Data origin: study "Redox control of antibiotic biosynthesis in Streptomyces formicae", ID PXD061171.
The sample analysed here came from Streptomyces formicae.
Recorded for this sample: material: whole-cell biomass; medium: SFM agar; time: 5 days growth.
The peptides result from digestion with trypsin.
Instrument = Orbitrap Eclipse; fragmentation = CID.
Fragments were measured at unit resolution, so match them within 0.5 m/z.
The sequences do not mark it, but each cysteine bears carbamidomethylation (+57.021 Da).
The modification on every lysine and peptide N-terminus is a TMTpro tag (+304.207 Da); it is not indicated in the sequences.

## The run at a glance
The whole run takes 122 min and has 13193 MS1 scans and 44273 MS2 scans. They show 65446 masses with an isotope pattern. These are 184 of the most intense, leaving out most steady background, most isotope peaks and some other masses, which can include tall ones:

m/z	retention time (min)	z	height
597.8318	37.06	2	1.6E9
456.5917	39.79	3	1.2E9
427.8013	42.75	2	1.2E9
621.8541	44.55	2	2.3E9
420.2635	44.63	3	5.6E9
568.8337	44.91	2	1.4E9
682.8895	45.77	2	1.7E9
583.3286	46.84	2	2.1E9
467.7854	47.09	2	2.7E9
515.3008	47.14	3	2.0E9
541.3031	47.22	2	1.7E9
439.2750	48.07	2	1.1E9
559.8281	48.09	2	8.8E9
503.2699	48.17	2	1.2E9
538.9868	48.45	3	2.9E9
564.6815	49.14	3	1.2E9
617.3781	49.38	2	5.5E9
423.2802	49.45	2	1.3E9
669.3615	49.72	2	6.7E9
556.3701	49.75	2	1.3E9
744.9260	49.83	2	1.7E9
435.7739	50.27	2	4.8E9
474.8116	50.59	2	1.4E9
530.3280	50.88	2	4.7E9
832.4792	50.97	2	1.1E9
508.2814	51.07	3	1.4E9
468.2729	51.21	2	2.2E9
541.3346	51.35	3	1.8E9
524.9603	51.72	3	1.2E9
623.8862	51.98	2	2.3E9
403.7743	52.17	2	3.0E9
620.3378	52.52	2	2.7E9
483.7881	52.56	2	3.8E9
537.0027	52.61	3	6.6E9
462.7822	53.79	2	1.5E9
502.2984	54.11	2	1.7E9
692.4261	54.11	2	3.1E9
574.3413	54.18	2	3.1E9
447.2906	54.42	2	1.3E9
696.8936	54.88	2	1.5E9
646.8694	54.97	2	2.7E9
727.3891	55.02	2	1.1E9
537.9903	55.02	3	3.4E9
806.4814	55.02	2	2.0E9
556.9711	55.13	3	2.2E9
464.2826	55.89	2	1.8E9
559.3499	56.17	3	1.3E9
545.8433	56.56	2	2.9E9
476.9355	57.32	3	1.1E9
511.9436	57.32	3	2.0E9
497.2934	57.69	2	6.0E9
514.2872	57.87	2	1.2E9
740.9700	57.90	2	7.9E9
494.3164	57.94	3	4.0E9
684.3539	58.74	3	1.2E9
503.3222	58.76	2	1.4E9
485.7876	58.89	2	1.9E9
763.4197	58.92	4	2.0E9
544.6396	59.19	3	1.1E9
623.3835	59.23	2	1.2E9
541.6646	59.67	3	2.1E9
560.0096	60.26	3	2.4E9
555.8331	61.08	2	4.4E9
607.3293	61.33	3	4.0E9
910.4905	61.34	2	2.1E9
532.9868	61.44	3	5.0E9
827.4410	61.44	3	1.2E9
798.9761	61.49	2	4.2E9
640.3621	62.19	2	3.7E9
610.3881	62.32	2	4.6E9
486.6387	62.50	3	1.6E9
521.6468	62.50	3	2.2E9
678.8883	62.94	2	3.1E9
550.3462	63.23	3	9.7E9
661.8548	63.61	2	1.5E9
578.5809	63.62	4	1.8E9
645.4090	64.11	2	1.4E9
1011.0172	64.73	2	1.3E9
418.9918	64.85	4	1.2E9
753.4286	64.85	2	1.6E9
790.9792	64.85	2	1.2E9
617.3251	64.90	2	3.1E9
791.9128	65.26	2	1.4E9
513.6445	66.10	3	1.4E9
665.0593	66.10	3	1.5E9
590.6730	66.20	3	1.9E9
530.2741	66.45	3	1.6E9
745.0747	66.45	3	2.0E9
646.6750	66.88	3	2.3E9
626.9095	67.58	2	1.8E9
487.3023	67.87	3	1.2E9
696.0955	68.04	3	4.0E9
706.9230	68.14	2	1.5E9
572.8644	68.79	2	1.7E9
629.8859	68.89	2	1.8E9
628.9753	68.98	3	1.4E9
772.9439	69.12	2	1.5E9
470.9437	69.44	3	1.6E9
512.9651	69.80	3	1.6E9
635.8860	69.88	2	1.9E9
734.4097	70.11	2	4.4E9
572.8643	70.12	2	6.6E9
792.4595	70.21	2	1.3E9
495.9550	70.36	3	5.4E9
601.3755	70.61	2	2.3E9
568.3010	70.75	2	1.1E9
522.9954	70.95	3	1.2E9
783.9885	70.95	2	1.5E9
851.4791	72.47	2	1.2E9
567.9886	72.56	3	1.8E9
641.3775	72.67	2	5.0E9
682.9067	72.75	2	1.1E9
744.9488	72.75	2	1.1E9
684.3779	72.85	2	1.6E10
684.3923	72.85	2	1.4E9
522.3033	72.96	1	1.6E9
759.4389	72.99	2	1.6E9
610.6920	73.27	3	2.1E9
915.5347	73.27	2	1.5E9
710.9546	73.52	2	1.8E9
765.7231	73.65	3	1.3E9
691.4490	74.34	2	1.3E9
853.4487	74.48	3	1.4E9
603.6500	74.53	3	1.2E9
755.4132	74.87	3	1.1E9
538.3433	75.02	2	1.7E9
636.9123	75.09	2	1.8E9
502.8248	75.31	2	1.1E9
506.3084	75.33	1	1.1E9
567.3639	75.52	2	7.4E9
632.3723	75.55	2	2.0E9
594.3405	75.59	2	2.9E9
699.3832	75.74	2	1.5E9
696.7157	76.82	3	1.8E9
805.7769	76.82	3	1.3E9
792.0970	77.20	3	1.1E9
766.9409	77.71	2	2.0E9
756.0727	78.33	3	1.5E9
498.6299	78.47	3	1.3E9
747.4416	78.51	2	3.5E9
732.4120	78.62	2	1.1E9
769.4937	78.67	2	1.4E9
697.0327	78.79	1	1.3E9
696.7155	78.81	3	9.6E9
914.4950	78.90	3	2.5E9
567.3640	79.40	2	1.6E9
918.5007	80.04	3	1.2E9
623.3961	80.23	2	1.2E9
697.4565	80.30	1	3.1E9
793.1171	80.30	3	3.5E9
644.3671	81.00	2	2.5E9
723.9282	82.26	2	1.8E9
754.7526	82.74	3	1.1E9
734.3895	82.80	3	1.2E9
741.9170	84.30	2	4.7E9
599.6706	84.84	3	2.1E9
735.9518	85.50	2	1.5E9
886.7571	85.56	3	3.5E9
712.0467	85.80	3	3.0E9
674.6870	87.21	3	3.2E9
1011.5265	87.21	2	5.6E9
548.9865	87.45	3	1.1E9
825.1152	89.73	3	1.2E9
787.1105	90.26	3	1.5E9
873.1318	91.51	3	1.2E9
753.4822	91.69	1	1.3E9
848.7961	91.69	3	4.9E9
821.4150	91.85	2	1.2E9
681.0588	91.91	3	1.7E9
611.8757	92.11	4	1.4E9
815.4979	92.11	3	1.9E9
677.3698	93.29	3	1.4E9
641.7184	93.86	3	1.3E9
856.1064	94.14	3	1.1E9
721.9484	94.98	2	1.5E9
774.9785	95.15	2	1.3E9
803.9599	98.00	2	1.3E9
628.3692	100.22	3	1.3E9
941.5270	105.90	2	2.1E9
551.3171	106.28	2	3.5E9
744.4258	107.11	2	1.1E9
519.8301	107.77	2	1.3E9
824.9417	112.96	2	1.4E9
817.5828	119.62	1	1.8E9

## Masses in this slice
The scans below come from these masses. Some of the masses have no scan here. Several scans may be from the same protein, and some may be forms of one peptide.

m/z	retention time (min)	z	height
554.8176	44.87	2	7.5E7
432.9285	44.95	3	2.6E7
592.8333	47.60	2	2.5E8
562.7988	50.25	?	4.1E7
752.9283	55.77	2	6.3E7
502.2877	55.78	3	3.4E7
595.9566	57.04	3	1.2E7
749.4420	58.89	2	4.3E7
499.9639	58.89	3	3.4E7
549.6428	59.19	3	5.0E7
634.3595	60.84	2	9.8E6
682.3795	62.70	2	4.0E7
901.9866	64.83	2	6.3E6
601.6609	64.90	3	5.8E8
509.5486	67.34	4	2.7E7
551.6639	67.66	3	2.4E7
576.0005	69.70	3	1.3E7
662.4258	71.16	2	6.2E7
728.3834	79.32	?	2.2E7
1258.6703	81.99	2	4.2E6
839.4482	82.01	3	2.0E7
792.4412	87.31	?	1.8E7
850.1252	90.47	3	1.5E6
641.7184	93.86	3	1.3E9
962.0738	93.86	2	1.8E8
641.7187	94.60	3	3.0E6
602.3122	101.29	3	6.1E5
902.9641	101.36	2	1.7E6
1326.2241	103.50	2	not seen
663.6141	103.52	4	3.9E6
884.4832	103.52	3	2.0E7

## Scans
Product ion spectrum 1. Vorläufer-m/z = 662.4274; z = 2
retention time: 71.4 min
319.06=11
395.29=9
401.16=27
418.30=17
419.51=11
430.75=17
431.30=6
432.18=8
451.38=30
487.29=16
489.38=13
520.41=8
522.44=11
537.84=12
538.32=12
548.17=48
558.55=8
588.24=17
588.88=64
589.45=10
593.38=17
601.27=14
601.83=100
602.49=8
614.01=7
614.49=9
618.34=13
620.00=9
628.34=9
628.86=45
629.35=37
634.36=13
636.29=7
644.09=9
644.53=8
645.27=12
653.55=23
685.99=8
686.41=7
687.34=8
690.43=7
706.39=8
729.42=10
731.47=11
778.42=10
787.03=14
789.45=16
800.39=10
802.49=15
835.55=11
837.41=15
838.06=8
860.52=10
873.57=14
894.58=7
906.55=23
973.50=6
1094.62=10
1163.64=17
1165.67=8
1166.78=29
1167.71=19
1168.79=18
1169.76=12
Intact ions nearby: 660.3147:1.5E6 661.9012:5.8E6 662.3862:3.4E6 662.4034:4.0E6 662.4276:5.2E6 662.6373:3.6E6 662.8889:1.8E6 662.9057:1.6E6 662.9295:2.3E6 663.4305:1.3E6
Best candidate: IAELAAK, 0.90 / LAELAAK, 0.10
Mass alone cannot separate the I and L versions.
Protein: Putative helicase protein (KY5_3109c, A0A291Q9F3)
Labelled peaks for the first candidate: 418.30 (b1) | 451.38 (y1) | 489.38 (b2) | 522.44 (y2) | 593.38 (y3) | 618.34 (b3) | 653.55 (precursor-H2O++) | 706.39 (y4) | 731.47 (b4) | 802.49 (b5) | 835.55 (y5) | 873.57 (b6) | 906.55 (y6)

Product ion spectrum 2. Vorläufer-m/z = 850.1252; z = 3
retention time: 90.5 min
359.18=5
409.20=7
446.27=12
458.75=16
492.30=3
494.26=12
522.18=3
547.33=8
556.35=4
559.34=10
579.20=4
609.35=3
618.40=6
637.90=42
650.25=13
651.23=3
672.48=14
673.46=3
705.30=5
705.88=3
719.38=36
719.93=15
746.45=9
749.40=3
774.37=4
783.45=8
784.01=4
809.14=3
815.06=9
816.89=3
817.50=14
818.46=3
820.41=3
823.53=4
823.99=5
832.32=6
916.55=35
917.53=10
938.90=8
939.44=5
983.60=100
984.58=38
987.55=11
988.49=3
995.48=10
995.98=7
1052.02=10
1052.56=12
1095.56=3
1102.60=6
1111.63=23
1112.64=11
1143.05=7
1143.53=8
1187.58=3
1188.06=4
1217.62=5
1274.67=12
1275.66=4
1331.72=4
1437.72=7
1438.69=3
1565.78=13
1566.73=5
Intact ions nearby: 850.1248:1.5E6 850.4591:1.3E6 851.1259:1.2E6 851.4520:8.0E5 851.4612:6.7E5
Best candidate: ELAQAVADDGYQPDVIISIAR, 0.99
Protein: Xanthine-guanine phosphoribosyltransferase (KY5_4219, A0A291QCL4)
Labelled peaks: 359.18 (y3) | 446.27 (y4) | 458.75 (b6++) | 492.30 (y9++) | 494.26 (b7++) | 547.33 (b2) | 556.35 (y10++) | 559.34 (y5) | 618.40 (b3) | 637.90 (y11++ or b10++) | 672.48 (y6) | 673.46 (y6 13C) | 719.38 (b11++) | 746.45 (b4) | 774.37 (b12-H2O++) | 783.45 (b12++) | 816.89 (y15++) | 817.50 (b5) | 818.46 (b5 13C) | 916.55 (b6) | 917.53 (b6 13C) | 938.90 (b15++) | 983.60 (y9) | 984.58 (y9 13C) | 987.55 (b7) | 988.49 (b7 13C) | 995.48 (b16++) | 1052.02 (b17++) | 1095.56 (b18++) | 1102.60 (b8) | 1111.63 (y10) | 1112.64 (y10 13C) | 1187.58 (b20++) | 1217.62 (b9) | 1274.67 (y11 or b10) | 1331.72 (y12) | 1437.72 (b11) | 1438.69 (b11 13C) | 1565.78 (b12) | 1566.73 (b12 13C)

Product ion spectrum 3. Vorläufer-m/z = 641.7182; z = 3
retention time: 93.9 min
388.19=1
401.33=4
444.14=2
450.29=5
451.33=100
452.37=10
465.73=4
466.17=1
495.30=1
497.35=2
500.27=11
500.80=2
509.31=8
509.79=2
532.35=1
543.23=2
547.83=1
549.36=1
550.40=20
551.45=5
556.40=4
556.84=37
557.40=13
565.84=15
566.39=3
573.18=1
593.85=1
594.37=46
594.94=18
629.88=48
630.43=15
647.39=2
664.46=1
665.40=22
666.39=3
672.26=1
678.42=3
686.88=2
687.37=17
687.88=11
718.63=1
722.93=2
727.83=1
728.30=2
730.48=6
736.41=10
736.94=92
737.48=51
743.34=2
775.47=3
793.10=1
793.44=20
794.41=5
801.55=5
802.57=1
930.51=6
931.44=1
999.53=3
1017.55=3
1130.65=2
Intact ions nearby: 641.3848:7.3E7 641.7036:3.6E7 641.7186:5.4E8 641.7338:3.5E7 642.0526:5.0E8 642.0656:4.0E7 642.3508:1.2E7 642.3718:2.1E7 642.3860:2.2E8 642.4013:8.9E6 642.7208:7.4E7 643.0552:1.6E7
Best candidate: IQALAESLGADVK, 0.99
Protein: Desferrioxamine E transporter (KY5_2920, A0A291Q8Q3)
Labelled peaks: 451.33 (y1) | 452.37 (y1 13C) | 465.73 (b6++) | 500.27 (b7-H2O++) | 509.31 (b7++) | 550.40 (y2) | 551.45 (y2 13C) | 556.84 (b8-H2O++) | 565.84 (b8++) | 594.37 (b9++) | 629.88 (b10++) | 665.40 (y3) | 666.39 (y3 13C) | 678.42 (b11-H2O++) | 687.37 (b11++) | 730.48 (b4) | 736.41 (y4) | 736.94 (b12++) | 775.47 (y5-H2O) | 793.44 (y5) | 794.41 (y5 13C) | 801.55 (b5) | 802.57 (b5 13C) | 930.51 (b6) | 931.44 (b6 13C) | 999.53 (b7-H2O) | 1017.55 (b7) | 1130.65 (b8)

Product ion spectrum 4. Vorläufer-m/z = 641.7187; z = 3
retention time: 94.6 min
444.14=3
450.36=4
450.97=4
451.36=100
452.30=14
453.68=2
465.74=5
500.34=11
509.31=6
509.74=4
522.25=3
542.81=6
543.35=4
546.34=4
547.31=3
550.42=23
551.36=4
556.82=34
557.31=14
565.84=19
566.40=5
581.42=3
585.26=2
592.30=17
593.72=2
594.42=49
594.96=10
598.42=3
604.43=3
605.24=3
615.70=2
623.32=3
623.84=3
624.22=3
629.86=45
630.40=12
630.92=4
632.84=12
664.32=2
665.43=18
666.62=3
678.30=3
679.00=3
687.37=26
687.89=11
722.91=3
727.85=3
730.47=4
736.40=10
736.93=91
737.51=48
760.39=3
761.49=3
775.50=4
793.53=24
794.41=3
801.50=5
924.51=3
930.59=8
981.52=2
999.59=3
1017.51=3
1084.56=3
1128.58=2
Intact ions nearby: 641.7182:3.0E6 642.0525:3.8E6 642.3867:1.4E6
Same precursor as scan 3. The peaks in common include scan 3's b10++, b11++, b12++, y1, y2, y3, y4 and y5.
Best candidate: IQALAESLGADVK, 0.99
Protein: Desferrioxamine E transporter (KY5_2920, A0A291Q8Q3)
Labelled peaks: 451.36 (y1) | 452.30 (y1 13C) | 500.34 (b7-H2O++) | 509.31 (b7++) | 546.34 (b2) | 550.42 (y2) | 551.36 (y2 13C) | 556.82 (b8-H2O++) | 565.84 (b8++) | 594.42 (b9++) | 629.86 (b10++) | 665.43 (y3) | 666.62 (y3 13C) | 687.37 (b11++) | 730.47 (b4) | 736.40 (y4) | 736.93 (b12++) | 775.50 (y5-H2O) | 793.53 (y5) | 794.41 (y5 13C) | 801.50 (b5) | 930.59 (b6) | 999.59 (b7-H2O)

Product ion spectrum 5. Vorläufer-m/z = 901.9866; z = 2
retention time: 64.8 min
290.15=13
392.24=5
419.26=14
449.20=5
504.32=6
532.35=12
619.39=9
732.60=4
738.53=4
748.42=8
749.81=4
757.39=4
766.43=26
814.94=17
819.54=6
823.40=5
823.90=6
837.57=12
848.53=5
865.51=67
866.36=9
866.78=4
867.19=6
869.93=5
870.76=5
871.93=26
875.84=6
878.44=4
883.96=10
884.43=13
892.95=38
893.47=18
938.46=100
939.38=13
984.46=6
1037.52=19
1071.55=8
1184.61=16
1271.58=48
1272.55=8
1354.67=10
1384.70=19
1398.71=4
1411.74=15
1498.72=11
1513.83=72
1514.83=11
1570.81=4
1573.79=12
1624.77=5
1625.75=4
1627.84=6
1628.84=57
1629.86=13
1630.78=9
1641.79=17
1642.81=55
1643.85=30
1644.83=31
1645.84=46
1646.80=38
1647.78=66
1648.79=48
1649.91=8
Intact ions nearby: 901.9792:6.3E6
Best candidate: SGPWSFKDDR, 0.99
Protein: Desferrioxamine E transporter (KY5_2920, A0A291Q8Q3)
Labelled peaks: 290.15 (y2) | 392.24 (b1) | 449.20 (b2) | 732.60 (b4) | 757.39 (b8++) | 814.94 (b9++) | 837.57 (y4) | 892.95 (precursor-H2O++) | 984.46 (y5) | 1071.55 (y6) | 1354.67 (y8) | 1398.71 (b7) | 1411.74 (y9) | 1513.83 (b8) | 1514.83 (b8 13C) | 1628.84 (b9) | 1629.86 (b9 13C)

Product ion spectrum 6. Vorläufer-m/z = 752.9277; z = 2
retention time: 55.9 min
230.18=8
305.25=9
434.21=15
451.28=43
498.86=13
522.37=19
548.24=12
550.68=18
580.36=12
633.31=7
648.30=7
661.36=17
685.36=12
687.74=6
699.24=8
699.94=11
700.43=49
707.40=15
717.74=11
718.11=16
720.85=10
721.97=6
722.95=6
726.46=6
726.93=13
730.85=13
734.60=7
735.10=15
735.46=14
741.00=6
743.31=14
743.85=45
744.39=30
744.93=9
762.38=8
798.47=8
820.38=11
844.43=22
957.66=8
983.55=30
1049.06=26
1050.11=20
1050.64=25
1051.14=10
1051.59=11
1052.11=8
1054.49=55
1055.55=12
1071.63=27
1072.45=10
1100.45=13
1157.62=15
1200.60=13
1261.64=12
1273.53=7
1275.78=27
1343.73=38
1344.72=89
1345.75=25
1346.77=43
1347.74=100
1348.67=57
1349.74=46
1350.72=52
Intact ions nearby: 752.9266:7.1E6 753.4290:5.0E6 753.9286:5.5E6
Best candidate: ENLTYEK, 0.99
Protein: Xanthine-guanine phosphoribosyltransferase (KY5_4219, A0A291QCL4)
Labelled peaks: 434.21 (b1) | 451.28 (y1) | 548.24 (b2) | 580.36 (y2) | 633.31 (a3) | 661.36 (b3) | 726.46 (y3-NH3) | 743.31 (y3) | 743.85 (precursor-H2O++) | 762.38 (b4) | 844.43 (y4) | 957.66 (y5) | 1054.49 (b6) | 1055.55 (b6 13C) | 1071.63 (y6) | 1072.45 (y6 13C)

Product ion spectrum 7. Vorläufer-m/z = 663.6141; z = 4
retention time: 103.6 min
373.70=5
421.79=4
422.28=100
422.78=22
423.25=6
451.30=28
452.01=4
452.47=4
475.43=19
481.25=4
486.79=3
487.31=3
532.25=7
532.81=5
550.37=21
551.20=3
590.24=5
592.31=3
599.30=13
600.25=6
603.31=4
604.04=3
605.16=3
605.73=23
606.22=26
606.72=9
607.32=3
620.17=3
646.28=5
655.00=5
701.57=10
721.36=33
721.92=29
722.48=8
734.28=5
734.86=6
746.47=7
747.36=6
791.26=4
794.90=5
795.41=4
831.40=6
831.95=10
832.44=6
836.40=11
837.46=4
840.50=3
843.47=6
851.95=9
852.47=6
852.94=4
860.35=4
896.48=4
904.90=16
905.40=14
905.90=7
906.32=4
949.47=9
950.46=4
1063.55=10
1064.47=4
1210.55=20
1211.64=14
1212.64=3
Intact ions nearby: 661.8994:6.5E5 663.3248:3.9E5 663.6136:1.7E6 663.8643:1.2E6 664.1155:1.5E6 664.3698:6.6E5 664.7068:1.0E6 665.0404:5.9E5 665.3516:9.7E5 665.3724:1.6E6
Best candidate: TDEWINFPWSVEPPVVK, 0.99
Protein: Xanthine-guanine phosphoribosyltransferase (KY5_4219, A0A291QCL4)
Labelled peaks: 373.70 (y4++) | 422.28 (y5++) | 451.30 (y1) | 475.43 (b5++) | 486.79 (y6++) | 550.37 (y2) | 551.20 (y2 13C) | 721.36 (y10++) | 746.47 (y4) | 794.90 (y11++) | 836.40 (b4) | 837.46 (b4 13C) | 840.50 (b11++) | 851.95 (y12++) | 904.90 (b12++) | 949.47 (b5) | 950.46 (b5 13C) | 1063.55 (b6) | 1064.47 (b6 13C) | 1210.55 (b7) | 1211.64 (b7 13C)

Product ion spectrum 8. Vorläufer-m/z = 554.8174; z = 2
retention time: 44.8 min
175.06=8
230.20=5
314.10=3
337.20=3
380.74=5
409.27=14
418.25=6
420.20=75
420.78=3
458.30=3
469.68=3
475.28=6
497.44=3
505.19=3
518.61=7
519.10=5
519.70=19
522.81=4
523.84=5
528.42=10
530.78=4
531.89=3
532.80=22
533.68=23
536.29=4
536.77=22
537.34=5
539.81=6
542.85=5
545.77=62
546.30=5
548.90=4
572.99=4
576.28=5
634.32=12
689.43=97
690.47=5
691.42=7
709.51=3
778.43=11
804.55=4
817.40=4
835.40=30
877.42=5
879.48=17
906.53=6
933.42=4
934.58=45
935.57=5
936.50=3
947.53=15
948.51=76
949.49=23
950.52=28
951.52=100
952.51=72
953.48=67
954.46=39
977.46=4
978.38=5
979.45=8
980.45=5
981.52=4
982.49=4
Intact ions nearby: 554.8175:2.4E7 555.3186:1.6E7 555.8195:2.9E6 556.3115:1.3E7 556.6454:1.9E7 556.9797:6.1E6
Best candidate: DLTGSGVR, 0.99
Protein: Putative dehydrogenase (KY5_4852c, A0A291QDI8)
Labelled peaks: 175.06 (y1) | 314.10 (y3-NH3) | 418.25 (y4) | 420.20 (b1) | 458.30 (y5-NH3) | 475.28 (y5) | 545.77 (precursor-H2O++) | 576.28 (y6) | 634.32 (b3) | 689.43 (y7) | 690.47 (y7 13C) | 691.42 (b4) | 778.43 (b5) | 817.40 (b6-H2O) | 835.40 (b6) | 906.53 (a7) | 934.58 (b7) | 935.57 (b7 13C)

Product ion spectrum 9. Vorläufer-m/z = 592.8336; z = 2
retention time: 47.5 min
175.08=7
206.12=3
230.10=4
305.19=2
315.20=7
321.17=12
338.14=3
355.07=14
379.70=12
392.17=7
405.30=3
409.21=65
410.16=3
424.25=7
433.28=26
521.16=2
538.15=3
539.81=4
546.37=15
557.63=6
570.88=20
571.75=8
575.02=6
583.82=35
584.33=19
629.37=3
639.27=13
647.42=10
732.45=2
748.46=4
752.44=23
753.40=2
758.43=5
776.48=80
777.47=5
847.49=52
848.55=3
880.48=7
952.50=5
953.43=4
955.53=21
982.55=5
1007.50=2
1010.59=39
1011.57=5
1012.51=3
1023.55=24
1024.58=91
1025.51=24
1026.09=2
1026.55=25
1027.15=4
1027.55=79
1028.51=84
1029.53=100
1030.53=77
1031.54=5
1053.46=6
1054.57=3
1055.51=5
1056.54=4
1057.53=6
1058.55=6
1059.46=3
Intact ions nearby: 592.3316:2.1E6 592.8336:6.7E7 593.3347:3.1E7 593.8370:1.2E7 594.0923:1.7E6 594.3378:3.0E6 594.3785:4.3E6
Best candidate: QITEAYR, 0.99
Protein: Methionine ABC transporter ATP-binding protein (KY5_5632, A0A291QFT4)
Labelled peaks: 175.08 (y1) | 321.17 (y2-NH3) | 338.14 (y2) | 392.17 (y3-NH3) | 405.30 (a1) | 409.21 (y3) | 410.16 (y3 13C) | 433.28 (b1) | 521.16 (y4-NH3) | 546.37 (b2) | 583.82 (precursor-H2O++) | 629.37 (b3-H2O) | 639.27 (y5) | 647.42 (b3) | 748.46 (a4) | 752.44 (y6) | 753.40 (y6 13C) | 758.43 (b4-H2O) | 776.48 (b4) | 777.47 (b4 13C) | 847.49 (b5) | 848.55 (b5 13C) | 982.55 (a6) | 1010.59 (b6) | 1011.57 (b6 13C)

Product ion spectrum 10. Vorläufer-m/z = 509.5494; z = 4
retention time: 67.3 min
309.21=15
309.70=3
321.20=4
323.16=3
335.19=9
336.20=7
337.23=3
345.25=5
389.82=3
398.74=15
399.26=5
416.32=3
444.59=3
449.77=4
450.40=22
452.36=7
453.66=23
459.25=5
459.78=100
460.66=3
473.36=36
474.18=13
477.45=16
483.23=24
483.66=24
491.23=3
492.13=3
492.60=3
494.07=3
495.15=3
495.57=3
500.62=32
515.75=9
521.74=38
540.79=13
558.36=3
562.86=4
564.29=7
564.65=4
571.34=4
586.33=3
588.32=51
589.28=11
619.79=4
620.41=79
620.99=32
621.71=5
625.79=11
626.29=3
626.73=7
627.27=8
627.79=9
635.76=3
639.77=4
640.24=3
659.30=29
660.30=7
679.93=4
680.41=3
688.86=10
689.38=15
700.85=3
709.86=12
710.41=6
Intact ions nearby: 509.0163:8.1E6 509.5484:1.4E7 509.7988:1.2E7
Best candidate: VGRPALLLDHADGALGR, 0.99
Protein: Uncharacterized protein (KY5_4970, A0A291QEJ6)
Labelled peaks: 309.21 (b3++) | 345.25 (y3) | 398.74 (y8++) | 416.32 (y4) | 459.78 (b10+++) | 473.36 (y5) | 474.18 (y5 13C) | 521.74 (b12+++) | 540.79 (b13+++) | 588.32 (y6) | 589.28 (y6 13C) | 620.41 (b9++) | 625.79 (y12++) | 659.30 (y7) | 660.30 (y7 13C) | 689.38 (b10++) | 709.86 (y14++)

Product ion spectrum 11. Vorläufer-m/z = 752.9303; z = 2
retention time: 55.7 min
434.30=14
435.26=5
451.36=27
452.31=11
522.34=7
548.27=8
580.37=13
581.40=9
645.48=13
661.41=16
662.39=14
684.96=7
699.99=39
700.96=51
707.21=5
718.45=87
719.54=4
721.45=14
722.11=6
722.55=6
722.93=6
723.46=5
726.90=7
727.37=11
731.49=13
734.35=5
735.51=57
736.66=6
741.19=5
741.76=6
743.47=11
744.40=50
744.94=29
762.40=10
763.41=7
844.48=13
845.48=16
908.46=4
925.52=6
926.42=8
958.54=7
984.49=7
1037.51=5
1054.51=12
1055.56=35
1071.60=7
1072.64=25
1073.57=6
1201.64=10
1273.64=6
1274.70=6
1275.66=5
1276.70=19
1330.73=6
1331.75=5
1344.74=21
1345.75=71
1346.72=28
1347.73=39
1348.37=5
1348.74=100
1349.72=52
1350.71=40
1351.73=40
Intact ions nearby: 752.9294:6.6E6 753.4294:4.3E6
Same precursor as scan 6 and at about the same time. Recurring here: scan 6's b3, b4, b6, y1, y2, y3, y4 and y6.
Best candidate: ENLTYEK, 0.90
Protein: Xanthine-guanine phosphoribosyltransferase (KY5_4219, A0A291QCL4)
Labelled peaks: 434.30 (b1) | 435.26 (b1 13C) | 451.36 (y1) | 452.31 (y1 13C) | 548.27 (b2) | 580.37 (y2) | 661.41 (b3) | 743.47 (y3) | 762.40 (b4) | 844.48 (y4) | 908.46 (b5-NH3) | 925.52 (b5) | 1037.51 (b6-NH3) | 1054.51 (b6) | 1071.60 (y6)

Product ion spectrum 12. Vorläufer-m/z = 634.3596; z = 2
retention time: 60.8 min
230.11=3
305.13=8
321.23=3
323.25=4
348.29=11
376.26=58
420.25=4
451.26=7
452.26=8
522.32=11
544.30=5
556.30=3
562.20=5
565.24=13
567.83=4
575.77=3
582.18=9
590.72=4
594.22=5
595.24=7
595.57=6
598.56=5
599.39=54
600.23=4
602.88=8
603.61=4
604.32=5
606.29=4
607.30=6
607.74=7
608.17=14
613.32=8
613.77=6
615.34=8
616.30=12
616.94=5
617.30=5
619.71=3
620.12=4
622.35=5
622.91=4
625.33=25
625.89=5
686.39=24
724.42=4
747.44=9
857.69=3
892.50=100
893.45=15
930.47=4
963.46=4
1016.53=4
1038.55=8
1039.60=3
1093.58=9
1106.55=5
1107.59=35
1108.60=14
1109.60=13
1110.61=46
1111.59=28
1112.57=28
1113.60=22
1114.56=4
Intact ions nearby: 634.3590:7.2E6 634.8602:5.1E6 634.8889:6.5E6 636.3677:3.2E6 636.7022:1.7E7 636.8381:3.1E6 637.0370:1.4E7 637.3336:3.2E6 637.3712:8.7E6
Best candidate: APAAAPFYR, 0.98
Protein: Putative helicase protein (KY5_3109c, A0A291Q9F3)
Labelled peaks: 321.23 (y2-NH3) | 348.29 (a1) | 376.26 (b1) | 544.30 (b3) | 565.24 (y4-NH3) | 582.18 (y4) | 615.34 (b4) | 625.33 (precursor-H2O++) | 686.39 (b5) | 724.42 (y6) | 892.50 (y8) | 893.45 (y8 13C) | 930.47 (b7) | 1093.58 (b8)

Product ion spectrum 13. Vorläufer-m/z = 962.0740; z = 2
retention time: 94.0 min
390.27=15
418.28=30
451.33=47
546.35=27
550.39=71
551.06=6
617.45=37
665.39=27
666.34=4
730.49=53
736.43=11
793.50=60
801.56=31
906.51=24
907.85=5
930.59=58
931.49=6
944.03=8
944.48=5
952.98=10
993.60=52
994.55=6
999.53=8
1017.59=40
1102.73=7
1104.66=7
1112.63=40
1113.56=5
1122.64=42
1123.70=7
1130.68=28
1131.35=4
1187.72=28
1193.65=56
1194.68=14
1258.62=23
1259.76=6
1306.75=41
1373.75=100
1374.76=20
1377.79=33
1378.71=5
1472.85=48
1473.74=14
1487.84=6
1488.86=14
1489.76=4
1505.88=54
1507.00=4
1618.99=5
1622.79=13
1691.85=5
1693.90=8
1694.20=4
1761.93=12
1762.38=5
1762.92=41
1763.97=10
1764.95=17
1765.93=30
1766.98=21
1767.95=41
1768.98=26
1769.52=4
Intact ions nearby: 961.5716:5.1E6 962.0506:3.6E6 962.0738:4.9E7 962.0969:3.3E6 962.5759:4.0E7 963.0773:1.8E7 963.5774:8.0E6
The same neutral mass as scan 3, in a different charge state and at about the same time. Recurring here: scan 3's b6, b7, b8, y1, y2, y3, y4 and y5.
Best candidate: IQALAESLGADVK, 0.99
Protein: Desferrioxamine E transporter (KY5_2920, A0A291Q8Q3)
Labelled peaks: 390.27 (a1) | 418.28 (b1) | 451.33 (y1) | 546.35 (b2) | 550.39 (y2) | 617.45 (b3) | 665.39 (y3) | 666.34 (y3 13C) | 730.49 (b4) | 736.43 (y4) | 793.50 (y5) | 801.56 (b5) | 906.51 (y6) | 930.59 (b6) | 931.49 (b6 13C) | 952.98 (precursor-H2O++) | 993.60 (y7) | 994.55 (y7 13C) | 999.53 (b7-H2O) | 1017.59 (b7) | 1102.73 (a8) | 1104.66 (y8-H2O) | 1112.63 (b8-H2O) | 1122.64 (y8) | 1123.70 (y8 13C) | 1130.68 (b8) | 1187.72 (b9) | 1193.65 (y9) | 1194.68 (y9 13C) | 1258.62 (b10) | 1259.76 (b10 13C) | 1306.75 (y10) | 1373.75 (b11) | 1374.76 (b11 13C) | 1377.79 (y11) | 1378.71 (y11 13C) | 1472.85 (b12) | 1473.74 (b12 13C) | 1487.84 (y12-H2O) | 1488.86 (y12-NH3) | 1489.76 (y12-NH3 13C) | 1505.88 (y12) | 1507.00 (y12 13C)

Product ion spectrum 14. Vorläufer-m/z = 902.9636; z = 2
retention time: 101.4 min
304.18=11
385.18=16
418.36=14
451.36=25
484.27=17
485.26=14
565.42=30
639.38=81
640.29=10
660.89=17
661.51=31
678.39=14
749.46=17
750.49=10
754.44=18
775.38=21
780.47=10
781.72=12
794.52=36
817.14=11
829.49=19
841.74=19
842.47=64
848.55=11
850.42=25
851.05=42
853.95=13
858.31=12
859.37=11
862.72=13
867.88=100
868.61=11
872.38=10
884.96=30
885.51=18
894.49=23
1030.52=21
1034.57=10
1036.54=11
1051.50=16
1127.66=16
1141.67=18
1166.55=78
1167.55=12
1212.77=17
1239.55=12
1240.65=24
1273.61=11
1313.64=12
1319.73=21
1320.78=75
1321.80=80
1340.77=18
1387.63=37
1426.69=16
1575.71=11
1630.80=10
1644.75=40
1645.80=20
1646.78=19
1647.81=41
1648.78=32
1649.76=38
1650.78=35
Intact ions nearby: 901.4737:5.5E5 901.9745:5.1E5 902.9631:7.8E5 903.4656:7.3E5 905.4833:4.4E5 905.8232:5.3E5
Best candidate: LNNEFEDFLFGR, 0.99
Protein: Putative helicase protein (KY5_3109c, A0A291Q9F3)
Labelled peaks: 418.36 (b1) | 639.38 (y5) | 640.29 (y5 13C) | 754.44 (y6) | 775.38 (b4) | 1030.52 (y8) | 1034.57 (b6-NH3) | 1051.50 (b6) | 1166.55 (b7) | 1167.55 (b7 13C) | 1273.61 (y10) | 1313.64 (b8) | 1387.63 (y11) | 1426.69 (b9) | 1630.80 (b11)

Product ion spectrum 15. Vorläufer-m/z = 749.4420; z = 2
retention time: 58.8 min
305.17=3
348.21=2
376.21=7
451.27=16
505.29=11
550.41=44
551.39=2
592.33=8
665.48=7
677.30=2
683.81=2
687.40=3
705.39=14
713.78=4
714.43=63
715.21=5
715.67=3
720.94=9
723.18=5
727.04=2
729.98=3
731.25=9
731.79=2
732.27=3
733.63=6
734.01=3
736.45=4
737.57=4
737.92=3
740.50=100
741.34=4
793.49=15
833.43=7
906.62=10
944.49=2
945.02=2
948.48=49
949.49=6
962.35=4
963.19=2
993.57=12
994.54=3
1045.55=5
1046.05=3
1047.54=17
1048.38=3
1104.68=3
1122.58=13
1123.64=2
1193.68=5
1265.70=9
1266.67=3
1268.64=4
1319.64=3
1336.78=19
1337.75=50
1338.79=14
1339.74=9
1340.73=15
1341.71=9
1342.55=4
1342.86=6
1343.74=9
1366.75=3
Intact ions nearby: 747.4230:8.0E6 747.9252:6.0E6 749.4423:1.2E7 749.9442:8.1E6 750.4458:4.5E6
Relative to scan 3, this peptide measures about 425.26 Da lighter. Shared peaks include scan 3's y1, y2, y3, y4 and y5. Shifted by that mass: that scan's b5 to 376.21 (b1 here), b6 to 505.29 (b2 here), b7 to 592.33 (b3 here), b8 to 705.39 (b4 here).
Best candidate: AESLGADVK, 0.99
Protein: Desferrioxamine E transporter (KY5_2920, A0A291Q8Q3)
Labelled peaks: 348.21 (a1) | 376.21 (b1) | 451.27 (y1) | 505.29 (b2) | 550.41 (y2) | 551.39 (y2 13C) | 592.33 (b3) | 665.48 (y3) | 687.40 (b4-H2O) | 705.39 (b4) | 736.45 (y4) | 740.50 (precursor-H2O++) | 793.49 (y5) | 833.43 (b6) | 906.62 (y6) | 948.48 (b7) | 949.49 (b7 13C) | 993.57 (y7) | 994.54 (y7 13C) | 1047.54 (b8) | 1048.38 (b8 13C) | 1104.68 (y8-H2O) | 1122.58 (y8) | 1123.64 (y8 13C)

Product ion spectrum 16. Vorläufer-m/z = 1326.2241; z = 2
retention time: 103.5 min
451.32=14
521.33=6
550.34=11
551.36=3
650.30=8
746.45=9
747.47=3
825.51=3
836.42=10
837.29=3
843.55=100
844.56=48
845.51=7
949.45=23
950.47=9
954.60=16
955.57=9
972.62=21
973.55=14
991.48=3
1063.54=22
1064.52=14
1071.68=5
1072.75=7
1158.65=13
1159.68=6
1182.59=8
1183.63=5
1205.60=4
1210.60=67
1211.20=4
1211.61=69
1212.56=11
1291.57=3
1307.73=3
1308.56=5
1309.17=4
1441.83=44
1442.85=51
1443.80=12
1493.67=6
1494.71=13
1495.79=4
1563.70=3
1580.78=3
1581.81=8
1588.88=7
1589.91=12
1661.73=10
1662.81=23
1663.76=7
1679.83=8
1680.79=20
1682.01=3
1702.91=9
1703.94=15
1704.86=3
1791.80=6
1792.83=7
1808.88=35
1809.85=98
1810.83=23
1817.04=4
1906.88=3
Same neutral mass as scan 7, at another charge and at about the same time. The peaks in common include that scan's b4, b5, b6, b7, y1, y2 and y4.
Best candidate: TDEWINFPWSVEPPVVK, 0.99
Protein: Xanthine-guanine phosphoribosyltransferase (KY5_4219, A0A291QCL4)
Labelled peaks: 451.32 (y1) | 521.33 (b2) | 550.34 (y2) | 551.36 (y2 13C) | 650.30 (b3) | 746.45 (y4) | 747.47 (y4 13C) | 825.51 (y5-H2O) | 836.42 (b4) | 837.29 (b4 13C) | 843.55 (y5) | 844.56 (y5 13C) | 949.45 (b5) | 950.47 (b5 13C) | 954.60 (y6-H2O) | 972.62 (y6) | 973.55 (y6 13C) | 1063.54 (b6) | 1064.52 (b6 13C) | 1071.68 (y7) | 1158.65 (y8) | 1159.68 (y8 13C) | 1182.59 (a7) | 1210.60 (b7) | 1307.73 (b8) | 1441.83 (y10) | 1493.67 (b9) | 1563.70 (b10-NH3) | 1580.78 (b10) | 1588.88 (y11) | 1661.73 (b11-H2O) | 1662.81 (b11-NH3) | 1663.76 (b11-NH3 13C) | 1679.83 (b11) | 1702.91 (y12) | 1791.80 (b12-NH3) | 1792.83 (b12-NH3 13C) | 1808.88 (b12)

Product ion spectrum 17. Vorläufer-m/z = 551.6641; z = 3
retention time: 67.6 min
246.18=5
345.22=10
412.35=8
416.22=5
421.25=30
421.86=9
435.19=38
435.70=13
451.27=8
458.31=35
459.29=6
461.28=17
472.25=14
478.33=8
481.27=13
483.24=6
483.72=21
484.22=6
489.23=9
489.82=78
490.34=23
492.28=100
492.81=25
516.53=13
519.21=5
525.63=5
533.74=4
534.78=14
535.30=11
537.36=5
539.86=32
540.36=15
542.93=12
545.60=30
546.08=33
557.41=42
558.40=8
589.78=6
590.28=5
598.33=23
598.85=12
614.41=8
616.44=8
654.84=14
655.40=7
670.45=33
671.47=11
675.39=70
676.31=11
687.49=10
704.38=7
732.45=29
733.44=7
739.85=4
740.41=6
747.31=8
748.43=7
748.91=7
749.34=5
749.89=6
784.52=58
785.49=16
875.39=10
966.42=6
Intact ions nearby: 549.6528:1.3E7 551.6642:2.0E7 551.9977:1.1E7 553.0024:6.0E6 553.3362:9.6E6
Best candidate: LAADGHNLVLVAR, 0.99
Protein: Putative dehydrogenase (KY5_4852c, A0A291QDI8)
Labelled peaks: 246.18 (y2) | 345.22 (y3) | 435.19 (b6++) | 458.31 (y4) | 459.29 (y4 13C) | 461.28 (y8++ or a2) | 483.24 (b7-H2O++) | 489.82 (y9++) | 492.28 (b7++) | 539.86 (b8-H2O++) | 557.41 (y5) | 558.40 (y5 13C) | 598.33 (b9++) | 654.84 (b10++) | 670.45 (y6) | 671.47 (y6 13C) | 675.39 (b4) | 676.31 (b4 13C) | 732.45 (b5) | 733.44 (b5 13C) | 739.85 (b12++) | 784.52 (y7) | 785.49 (y7 13C)

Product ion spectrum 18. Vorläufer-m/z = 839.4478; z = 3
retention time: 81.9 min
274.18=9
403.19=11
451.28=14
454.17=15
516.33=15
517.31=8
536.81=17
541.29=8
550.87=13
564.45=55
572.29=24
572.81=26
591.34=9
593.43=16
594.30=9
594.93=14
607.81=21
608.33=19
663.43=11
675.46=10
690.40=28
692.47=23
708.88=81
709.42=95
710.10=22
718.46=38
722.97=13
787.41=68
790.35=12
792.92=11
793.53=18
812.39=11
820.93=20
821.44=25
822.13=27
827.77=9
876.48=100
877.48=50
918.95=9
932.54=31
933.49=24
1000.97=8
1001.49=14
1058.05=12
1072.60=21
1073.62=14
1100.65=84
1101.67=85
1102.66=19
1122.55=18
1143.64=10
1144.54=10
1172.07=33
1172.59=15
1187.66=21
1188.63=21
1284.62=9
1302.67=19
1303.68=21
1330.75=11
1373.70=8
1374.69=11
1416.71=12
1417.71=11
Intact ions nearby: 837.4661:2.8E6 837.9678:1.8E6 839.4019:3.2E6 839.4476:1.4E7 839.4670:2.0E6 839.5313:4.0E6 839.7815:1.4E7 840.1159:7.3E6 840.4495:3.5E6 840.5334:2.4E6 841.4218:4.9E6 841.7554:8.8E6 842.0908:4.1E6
Best candidate: SGAAVGEPVAADSPAPTAFLEVR, 0.99
Protein: Methionine ABC transporter ATP-binding protein (KY5_5632, A0A291QFT4)
Labelled peaks: 274.18 (y2) | 403.19 (y3) | 516.33 (y4) | 550.87 (y10++) | 591.34 (b4) | 607.81 (b11++) | 663.43 (y5) | 690.40 (b5) | 708.88 (b13++) | 722.97 (y14++) | 792.92 (b15++) | 820.93 (y16++) | 876.48 (b7) | 877.48 (b7 13C) | 932.54 (y8) | 1001.49 (b19++) | 1058.05 (b20++) | 1072.60 (b9) | 1073.62 (b9 13C) | 1100.65 (y10) | 1122.55 (b21++) | 1143.64 (b10) | 1172.07 (b22++) | 1187.66 (y11) | 1284.62 (y12-H2O) | 1302.67 (y12) | 1373.70 (y13) | 1416.71 (b13) | 1417.71 (b13 13C)

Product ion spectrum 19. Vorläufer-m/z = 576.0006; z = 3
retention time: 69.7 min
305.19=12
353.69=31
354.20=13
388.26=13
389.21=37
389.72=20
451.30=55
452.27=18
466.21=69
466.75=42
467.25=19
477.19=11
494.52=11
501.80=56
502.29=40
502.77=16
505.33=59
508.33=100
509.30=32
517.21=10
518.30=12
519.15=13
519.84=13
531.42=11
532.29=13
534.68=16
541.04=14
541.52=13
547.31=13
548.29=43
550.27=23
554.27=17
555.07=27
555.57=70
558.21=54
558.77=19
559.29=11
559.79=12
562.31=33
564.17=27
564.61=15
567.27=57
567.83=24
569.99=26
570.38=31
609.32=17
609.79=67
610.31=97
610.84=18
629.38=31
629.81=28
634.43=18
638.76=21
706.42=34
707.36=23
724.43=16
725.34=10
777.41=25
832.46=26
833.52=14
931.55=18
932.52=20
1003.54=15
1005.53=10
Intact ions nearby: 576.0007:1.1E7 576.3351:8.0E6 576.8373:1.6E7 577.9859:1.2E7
Best candidate: LIADDVADTGK, 0.99
Protein: Xanthine-guanine phosphoribosyltransferase (KY5_4219, A0A291QCL4)
Labelled peaks: 451.30 (y1) | 452.27 (y1 13C) | 466.21 (b6++) | 501.80 (b7++) | 505.33 (y7++) | 508.33 (y2) | 509.30 (y2 13C) | 531.42 (b2) | 570.38 (precursor-H2O+++) | 609.32 (y3) | 610.31 (b9++) | 629.38 (b10-H2O++) | 724.43 (y4) | 832.46 (b5) | 833.52 (b5 13C) | 931.55 (b6)

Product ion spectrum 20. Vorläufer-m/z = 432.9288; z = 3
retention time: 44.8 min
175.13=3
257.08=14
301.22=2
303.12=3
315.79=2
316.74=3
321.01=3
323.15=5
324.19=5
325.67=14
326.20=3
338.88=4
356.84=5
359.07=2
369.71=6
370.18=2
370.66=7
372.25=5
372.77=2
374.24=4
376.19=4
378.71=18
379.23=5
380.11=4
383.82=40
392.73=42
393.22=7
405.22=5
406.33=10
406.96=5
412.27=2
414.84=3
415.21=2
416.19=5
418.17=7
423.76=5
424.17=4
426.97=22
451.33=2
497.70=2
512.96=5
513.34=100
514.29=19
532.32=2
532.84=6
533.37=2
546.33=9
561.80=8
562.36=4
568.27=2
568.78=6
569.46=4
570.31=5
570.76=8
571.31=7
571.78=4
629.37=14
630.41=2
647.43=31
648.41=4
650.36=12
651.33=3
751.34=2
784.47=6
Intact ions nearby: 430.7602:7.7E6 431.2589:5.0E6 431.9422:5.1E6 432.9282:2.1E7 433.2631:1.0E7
Best candidate: QLTHPLQR, 0.99
Protein: Desferrioxamine E transporter (KY5_2920, A0A291Q8Q3)
Labelled peaks: 175.13 (y1) | 257.08 (y4++) | 303.12 (y2) | 325.67 (y5++) | 376.19 (y6++) | 383.82 (b4-H2O++) | 392.73 (b4++) | 416.19 (y3) | 426.97 (precursor-H2O+++) | 513.34 (y4) | 514.29 (y4 13C) | 546.33 (b2) | 561.80 (b7++) | 629.37 (b3-H2O) | 647.43 (b3) | 648.41 (b3 13C) | 650.36 (y5) | 651.33 (y5 13C) | 751.34 (y6) | 784.47 (b4)

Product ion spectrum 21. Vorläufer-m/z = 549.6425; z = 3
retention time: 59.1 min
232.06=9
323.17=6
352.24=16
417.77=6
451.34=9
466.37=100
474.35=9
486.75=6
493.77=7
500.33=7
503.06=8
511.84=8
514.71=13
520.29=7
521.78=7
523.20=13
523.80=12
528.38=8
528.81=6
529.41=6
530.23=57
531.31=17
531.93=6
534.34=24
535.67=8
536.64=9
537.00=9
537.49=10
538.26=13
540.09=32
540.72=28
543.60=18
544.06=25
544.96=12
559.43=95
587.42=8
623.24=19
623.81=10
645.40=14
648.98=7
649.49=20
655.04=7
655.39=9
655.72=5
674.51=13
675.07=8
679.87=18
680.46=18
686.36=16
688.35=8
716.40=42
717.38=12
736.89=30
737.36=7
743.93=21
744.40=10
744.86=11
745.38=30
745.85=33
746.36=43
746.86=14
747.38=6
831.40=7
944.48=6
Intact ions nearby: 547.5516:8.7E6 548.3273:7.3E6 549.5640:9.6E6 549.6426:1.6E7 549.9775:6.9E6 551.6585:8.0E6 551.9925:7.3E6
Best candidate: RLELDADQLNR, 0.99
Protein: Putative helicase protein (KY5_3109c, A0A291Q9F3)
Labelled peaks: 323.17 (y5++) | 352.24 (b3++) | 466.37 (b5++) | 528.38 (y9-H2O++) | 530.23 (y4) | 531.31 (y4 13C) | 537.49 (y9++) | 544.06 (precursor-H2O+++) | 559.43 (b7++) | 623.24 (b8++) | 645.40 (y5) | 679.87 (b9++) | 686.36 (b3-NH3) | 716.40 (y6) | 717.38 (y6 13C) | 736.89 (b10++) | 831.40 (y7) | 944.48 (y8)

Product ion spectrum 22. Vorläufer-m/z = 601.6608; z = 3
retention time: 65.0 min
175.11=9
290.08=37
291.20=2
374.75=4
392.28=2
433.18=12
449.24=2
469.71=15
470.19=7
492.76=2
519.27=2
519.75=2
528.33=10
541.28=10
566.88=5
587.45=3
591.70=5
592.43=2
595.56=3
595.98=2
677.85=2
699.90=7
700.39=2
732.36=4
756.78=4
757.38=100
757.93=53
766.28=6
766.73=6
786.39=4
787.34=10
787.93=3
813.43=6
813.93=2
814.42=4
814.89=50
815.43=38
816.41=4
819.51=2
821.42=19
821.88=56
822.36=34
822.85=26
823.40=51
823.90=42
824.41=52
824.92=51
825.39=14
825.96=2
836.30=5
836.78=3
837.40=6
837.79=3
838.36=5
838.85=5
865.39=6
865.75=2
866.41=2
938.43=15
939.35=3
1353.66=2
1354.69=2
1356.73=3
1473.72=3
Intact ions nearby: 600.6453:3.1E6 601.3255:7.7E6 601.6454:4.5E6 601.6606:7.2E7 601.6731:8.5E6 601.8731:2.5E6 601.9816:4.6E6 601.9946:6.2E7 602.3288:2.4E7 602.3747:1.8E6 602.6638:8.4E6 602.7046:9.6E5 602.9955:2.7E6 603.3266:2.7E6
Same neutral mass as scan 5, at another charge and at about the same time. The peaks in common include scan 5's b1, b2, b4, b8++, b9++, y2 and y4.
Best candidate: SGPWSFKDDR, 0.99
Protein: Desferrioxamine E transporter (KY5_2920, A0A291Q8Q3)
Labelled peaks: 175.11 (y1) | 290.08 (y2) | 392.28 (b1) | 449.24 (b2) | 492.76 (y5++) | 528.33 (b3-H2O) | 677.85 (y8++) | 699.90 (b7++) | 732.36 (b4) | 757.38 (b8++) | 814.89 (b9++) | 837.40 (y4) | 938.43 (a6)

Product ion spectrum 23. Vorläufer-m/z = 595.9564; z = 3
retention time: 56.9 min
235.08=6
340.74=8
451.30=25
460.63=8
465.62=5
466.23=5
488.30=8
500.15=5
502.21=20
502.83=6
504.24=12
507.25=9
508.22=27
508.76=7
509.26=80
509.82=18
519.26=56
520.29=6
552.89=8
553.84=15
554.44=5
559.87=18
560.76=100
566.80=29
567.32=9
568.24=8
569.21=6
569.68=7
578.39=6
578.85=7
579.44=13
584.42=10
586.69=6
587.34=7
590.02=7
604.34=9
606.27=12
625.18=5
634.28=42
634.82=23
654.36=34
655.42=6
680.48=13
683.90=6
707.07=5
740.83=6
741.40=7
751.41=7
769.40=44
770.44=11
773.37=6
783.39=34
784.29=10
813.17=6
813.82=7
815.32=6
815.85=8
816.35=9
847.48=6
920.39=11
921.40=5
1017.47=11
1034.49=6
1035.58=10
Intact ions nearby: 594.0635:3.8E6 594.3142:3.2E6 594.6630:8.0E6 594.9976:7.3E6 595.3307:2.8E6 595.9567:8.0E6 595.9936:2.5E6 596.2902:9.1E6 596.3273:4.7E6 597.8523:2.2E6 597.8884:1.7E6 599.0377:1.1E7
Best candidate: VDSYPHEFSGGMR, 0.99
Protein: Methionine ABC transporter ATP-binding protein (KY5_5632, A0A291QFT4)
Labelled peaks: 460.63 (y8++) | 502.21 (b6++) | 507.25 (y5) | 509.26 (y9++) | 519.26 (b2) | 520.29 (b2 13C) | 566.80 (b7++) | 578.39 (a3) | 606.27 (b3) | 634.28 (y11++) | 654.36 (y6) | 655.42 (y6 13C) | 683.90 (b9++) | 740.83 (b11++) | 751.41 (b4-H2O) | 769.40 (b4) | 770.44 (b4 13C) | 783.39 (y7) | 784.29 (y7 13C) | 920.39 (y8) | 921.40 (y8 13C) | 1017.47 (y9)

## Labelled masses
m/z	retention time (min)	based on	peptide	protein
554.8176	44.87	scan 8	DLTGSGVR	Putative dehydrogenase (A0A291QDI8)
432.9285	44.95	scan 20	QLTHPLQR	Desferrioxamine E transporter (A0A291Q8Q3)
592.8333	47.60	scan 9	QITEAYR	Methionine ABC transporter ATP-binding protein (A0A291QFT4)
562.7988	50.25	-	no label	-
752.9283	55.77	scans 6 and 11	ENLTYEK	Xanthine-guanine phosphoribosyltransferase (A0A291QCL4)
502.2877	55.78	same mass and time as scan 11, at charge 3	ENLTYEK	Xanthine-guanine phosphoribosyltransferase (A0A291QCL4)
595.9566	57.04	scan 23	VDSYPHEFSGGMR	Methionine ABC transporter ATP-binding protein (A0A291QFT4)
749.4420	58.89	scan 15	AESLGADVK	Desferrioxamine E transporter (A0A291Q8Q3)
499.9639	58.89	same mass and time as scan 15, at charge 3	AESLGADVK	Desferrioxamine E transporter (A0A291Q8Q3)
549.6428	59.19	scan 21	RLELDADQLNR	Putative helicase protein (A0A291Q9F3)
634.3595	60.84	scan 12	APAAAPFYR	Putative helicase protein (A0A291Q9F3)
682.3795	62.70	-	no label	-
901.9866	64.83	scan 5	SGPWSFKDDR	Desferrioxamine E transporter (A0A291Q8Q3)
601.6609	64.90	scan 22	SGPWSFKDDR	Desferrioxamine E transporter (A0A291Q8Q3)
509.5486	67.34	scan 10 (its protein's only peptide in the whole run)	VGRPALLLDHADGALGR	Uncharacterized protein (A0A291QEJ6) (rests on one peptide)
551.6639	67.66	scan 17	LAADGHNLVLVAR	Putative dehydrogenase (A0A291QDI8)
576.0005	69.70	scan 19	LIADDVADTGK	Xanthine-guanine phosphoribosyltransferase (A0A291QCL4)
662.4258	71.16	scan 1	IAELAAK	Putative helicase protein (A0A291Q9F3)
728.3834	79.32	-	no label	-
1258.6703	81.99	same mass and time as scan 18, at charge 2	SGAAVGEPVAADSPAPTAFLEVR	Methionine ABC transporter ATP-binding protein (A0A291QFT4)
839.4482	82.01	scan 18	SGAAVGEPVAADSPAPTAFLEVR	Methionine ABC transporter ATP-binding protein (A0A291QFT4)
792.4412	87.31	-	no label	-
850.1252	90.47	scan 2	ELAQAVADDGYQPDVIISIAR	Xanthine-guanine phosphoribosyltransferase (A0A291QCL4)
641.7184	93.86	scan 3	IQALAESLGADVK	Desferrioxamine E transporter (A0A291Q8Q3)
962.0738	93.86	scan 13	IQALAESLGADVK	Desferrioxamine E transporter (A0A291Q8Q3)
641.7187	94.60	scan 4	IQALAESLGADVK	Desferrioxamine E transporter (A0A291Q8Q3)
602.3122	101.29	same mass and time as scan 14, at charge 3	LNNEFEDFLFGR	Putative helicase protein (A0A291Q9F3)
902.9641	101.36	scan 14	LNNEFEDFLFGR	Putative helicase protein (A0A291Q9F3)
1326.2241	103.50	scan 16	TDEWINFPWSVEPPVVK	Xanthine-guanine phosphoribosyltransferase (A0A291QCL4)
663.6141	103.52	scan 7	TDEWINFPWSVEPPVVK	Xanthine-guanine phosphoribosyltransferase (A0A291QCL4)
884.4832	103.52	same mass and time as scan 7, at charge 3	TDEWINFPWSVEPPVVK	Xanthine-guanine phosphoribosyltransferase (A0A291QCL4)

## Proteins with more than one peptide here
- Scans 1, 12, 14 and 21: 4 peptides of Putative helicase protein (KY5_3109c, A0A291Q9F3). These scans cover residues 74-85, 145-153, 390-400 and 645-651 of its 792 residues.
- Scans 2, 6, 7, 11, 16 and 19: 4 peptides of Xanthine-guanine phosphoribosyltransferase (KY5_4219, A0A291QCL4). These scans cover residues 6-12, 19-39, 93-103 and 141-157 of its 165 residues.
- Scans 3, 4, 5, 13, 15, 20 and 22: 4 peptides of Desferrioxamine E transporter (KY5_2920, A0A291Q8Q3). These scans cover residues 52-61 and 177-197 of its 355 residues.
- Scans 8 and 17: 2 peptides of Putative dehydrogenase (KY5_4852c, A0A291QDI8). These scans cover residues 21-33 and 165-172 of its 257 residues.
- Scans 9, 18 and 23: 3 peptides of Methionine ABC transporter ATP-binding protein (KY5_5632, A0A291QFT4). These scans cover residues 7-29, 138-144 and 174-186 of its 366 residues.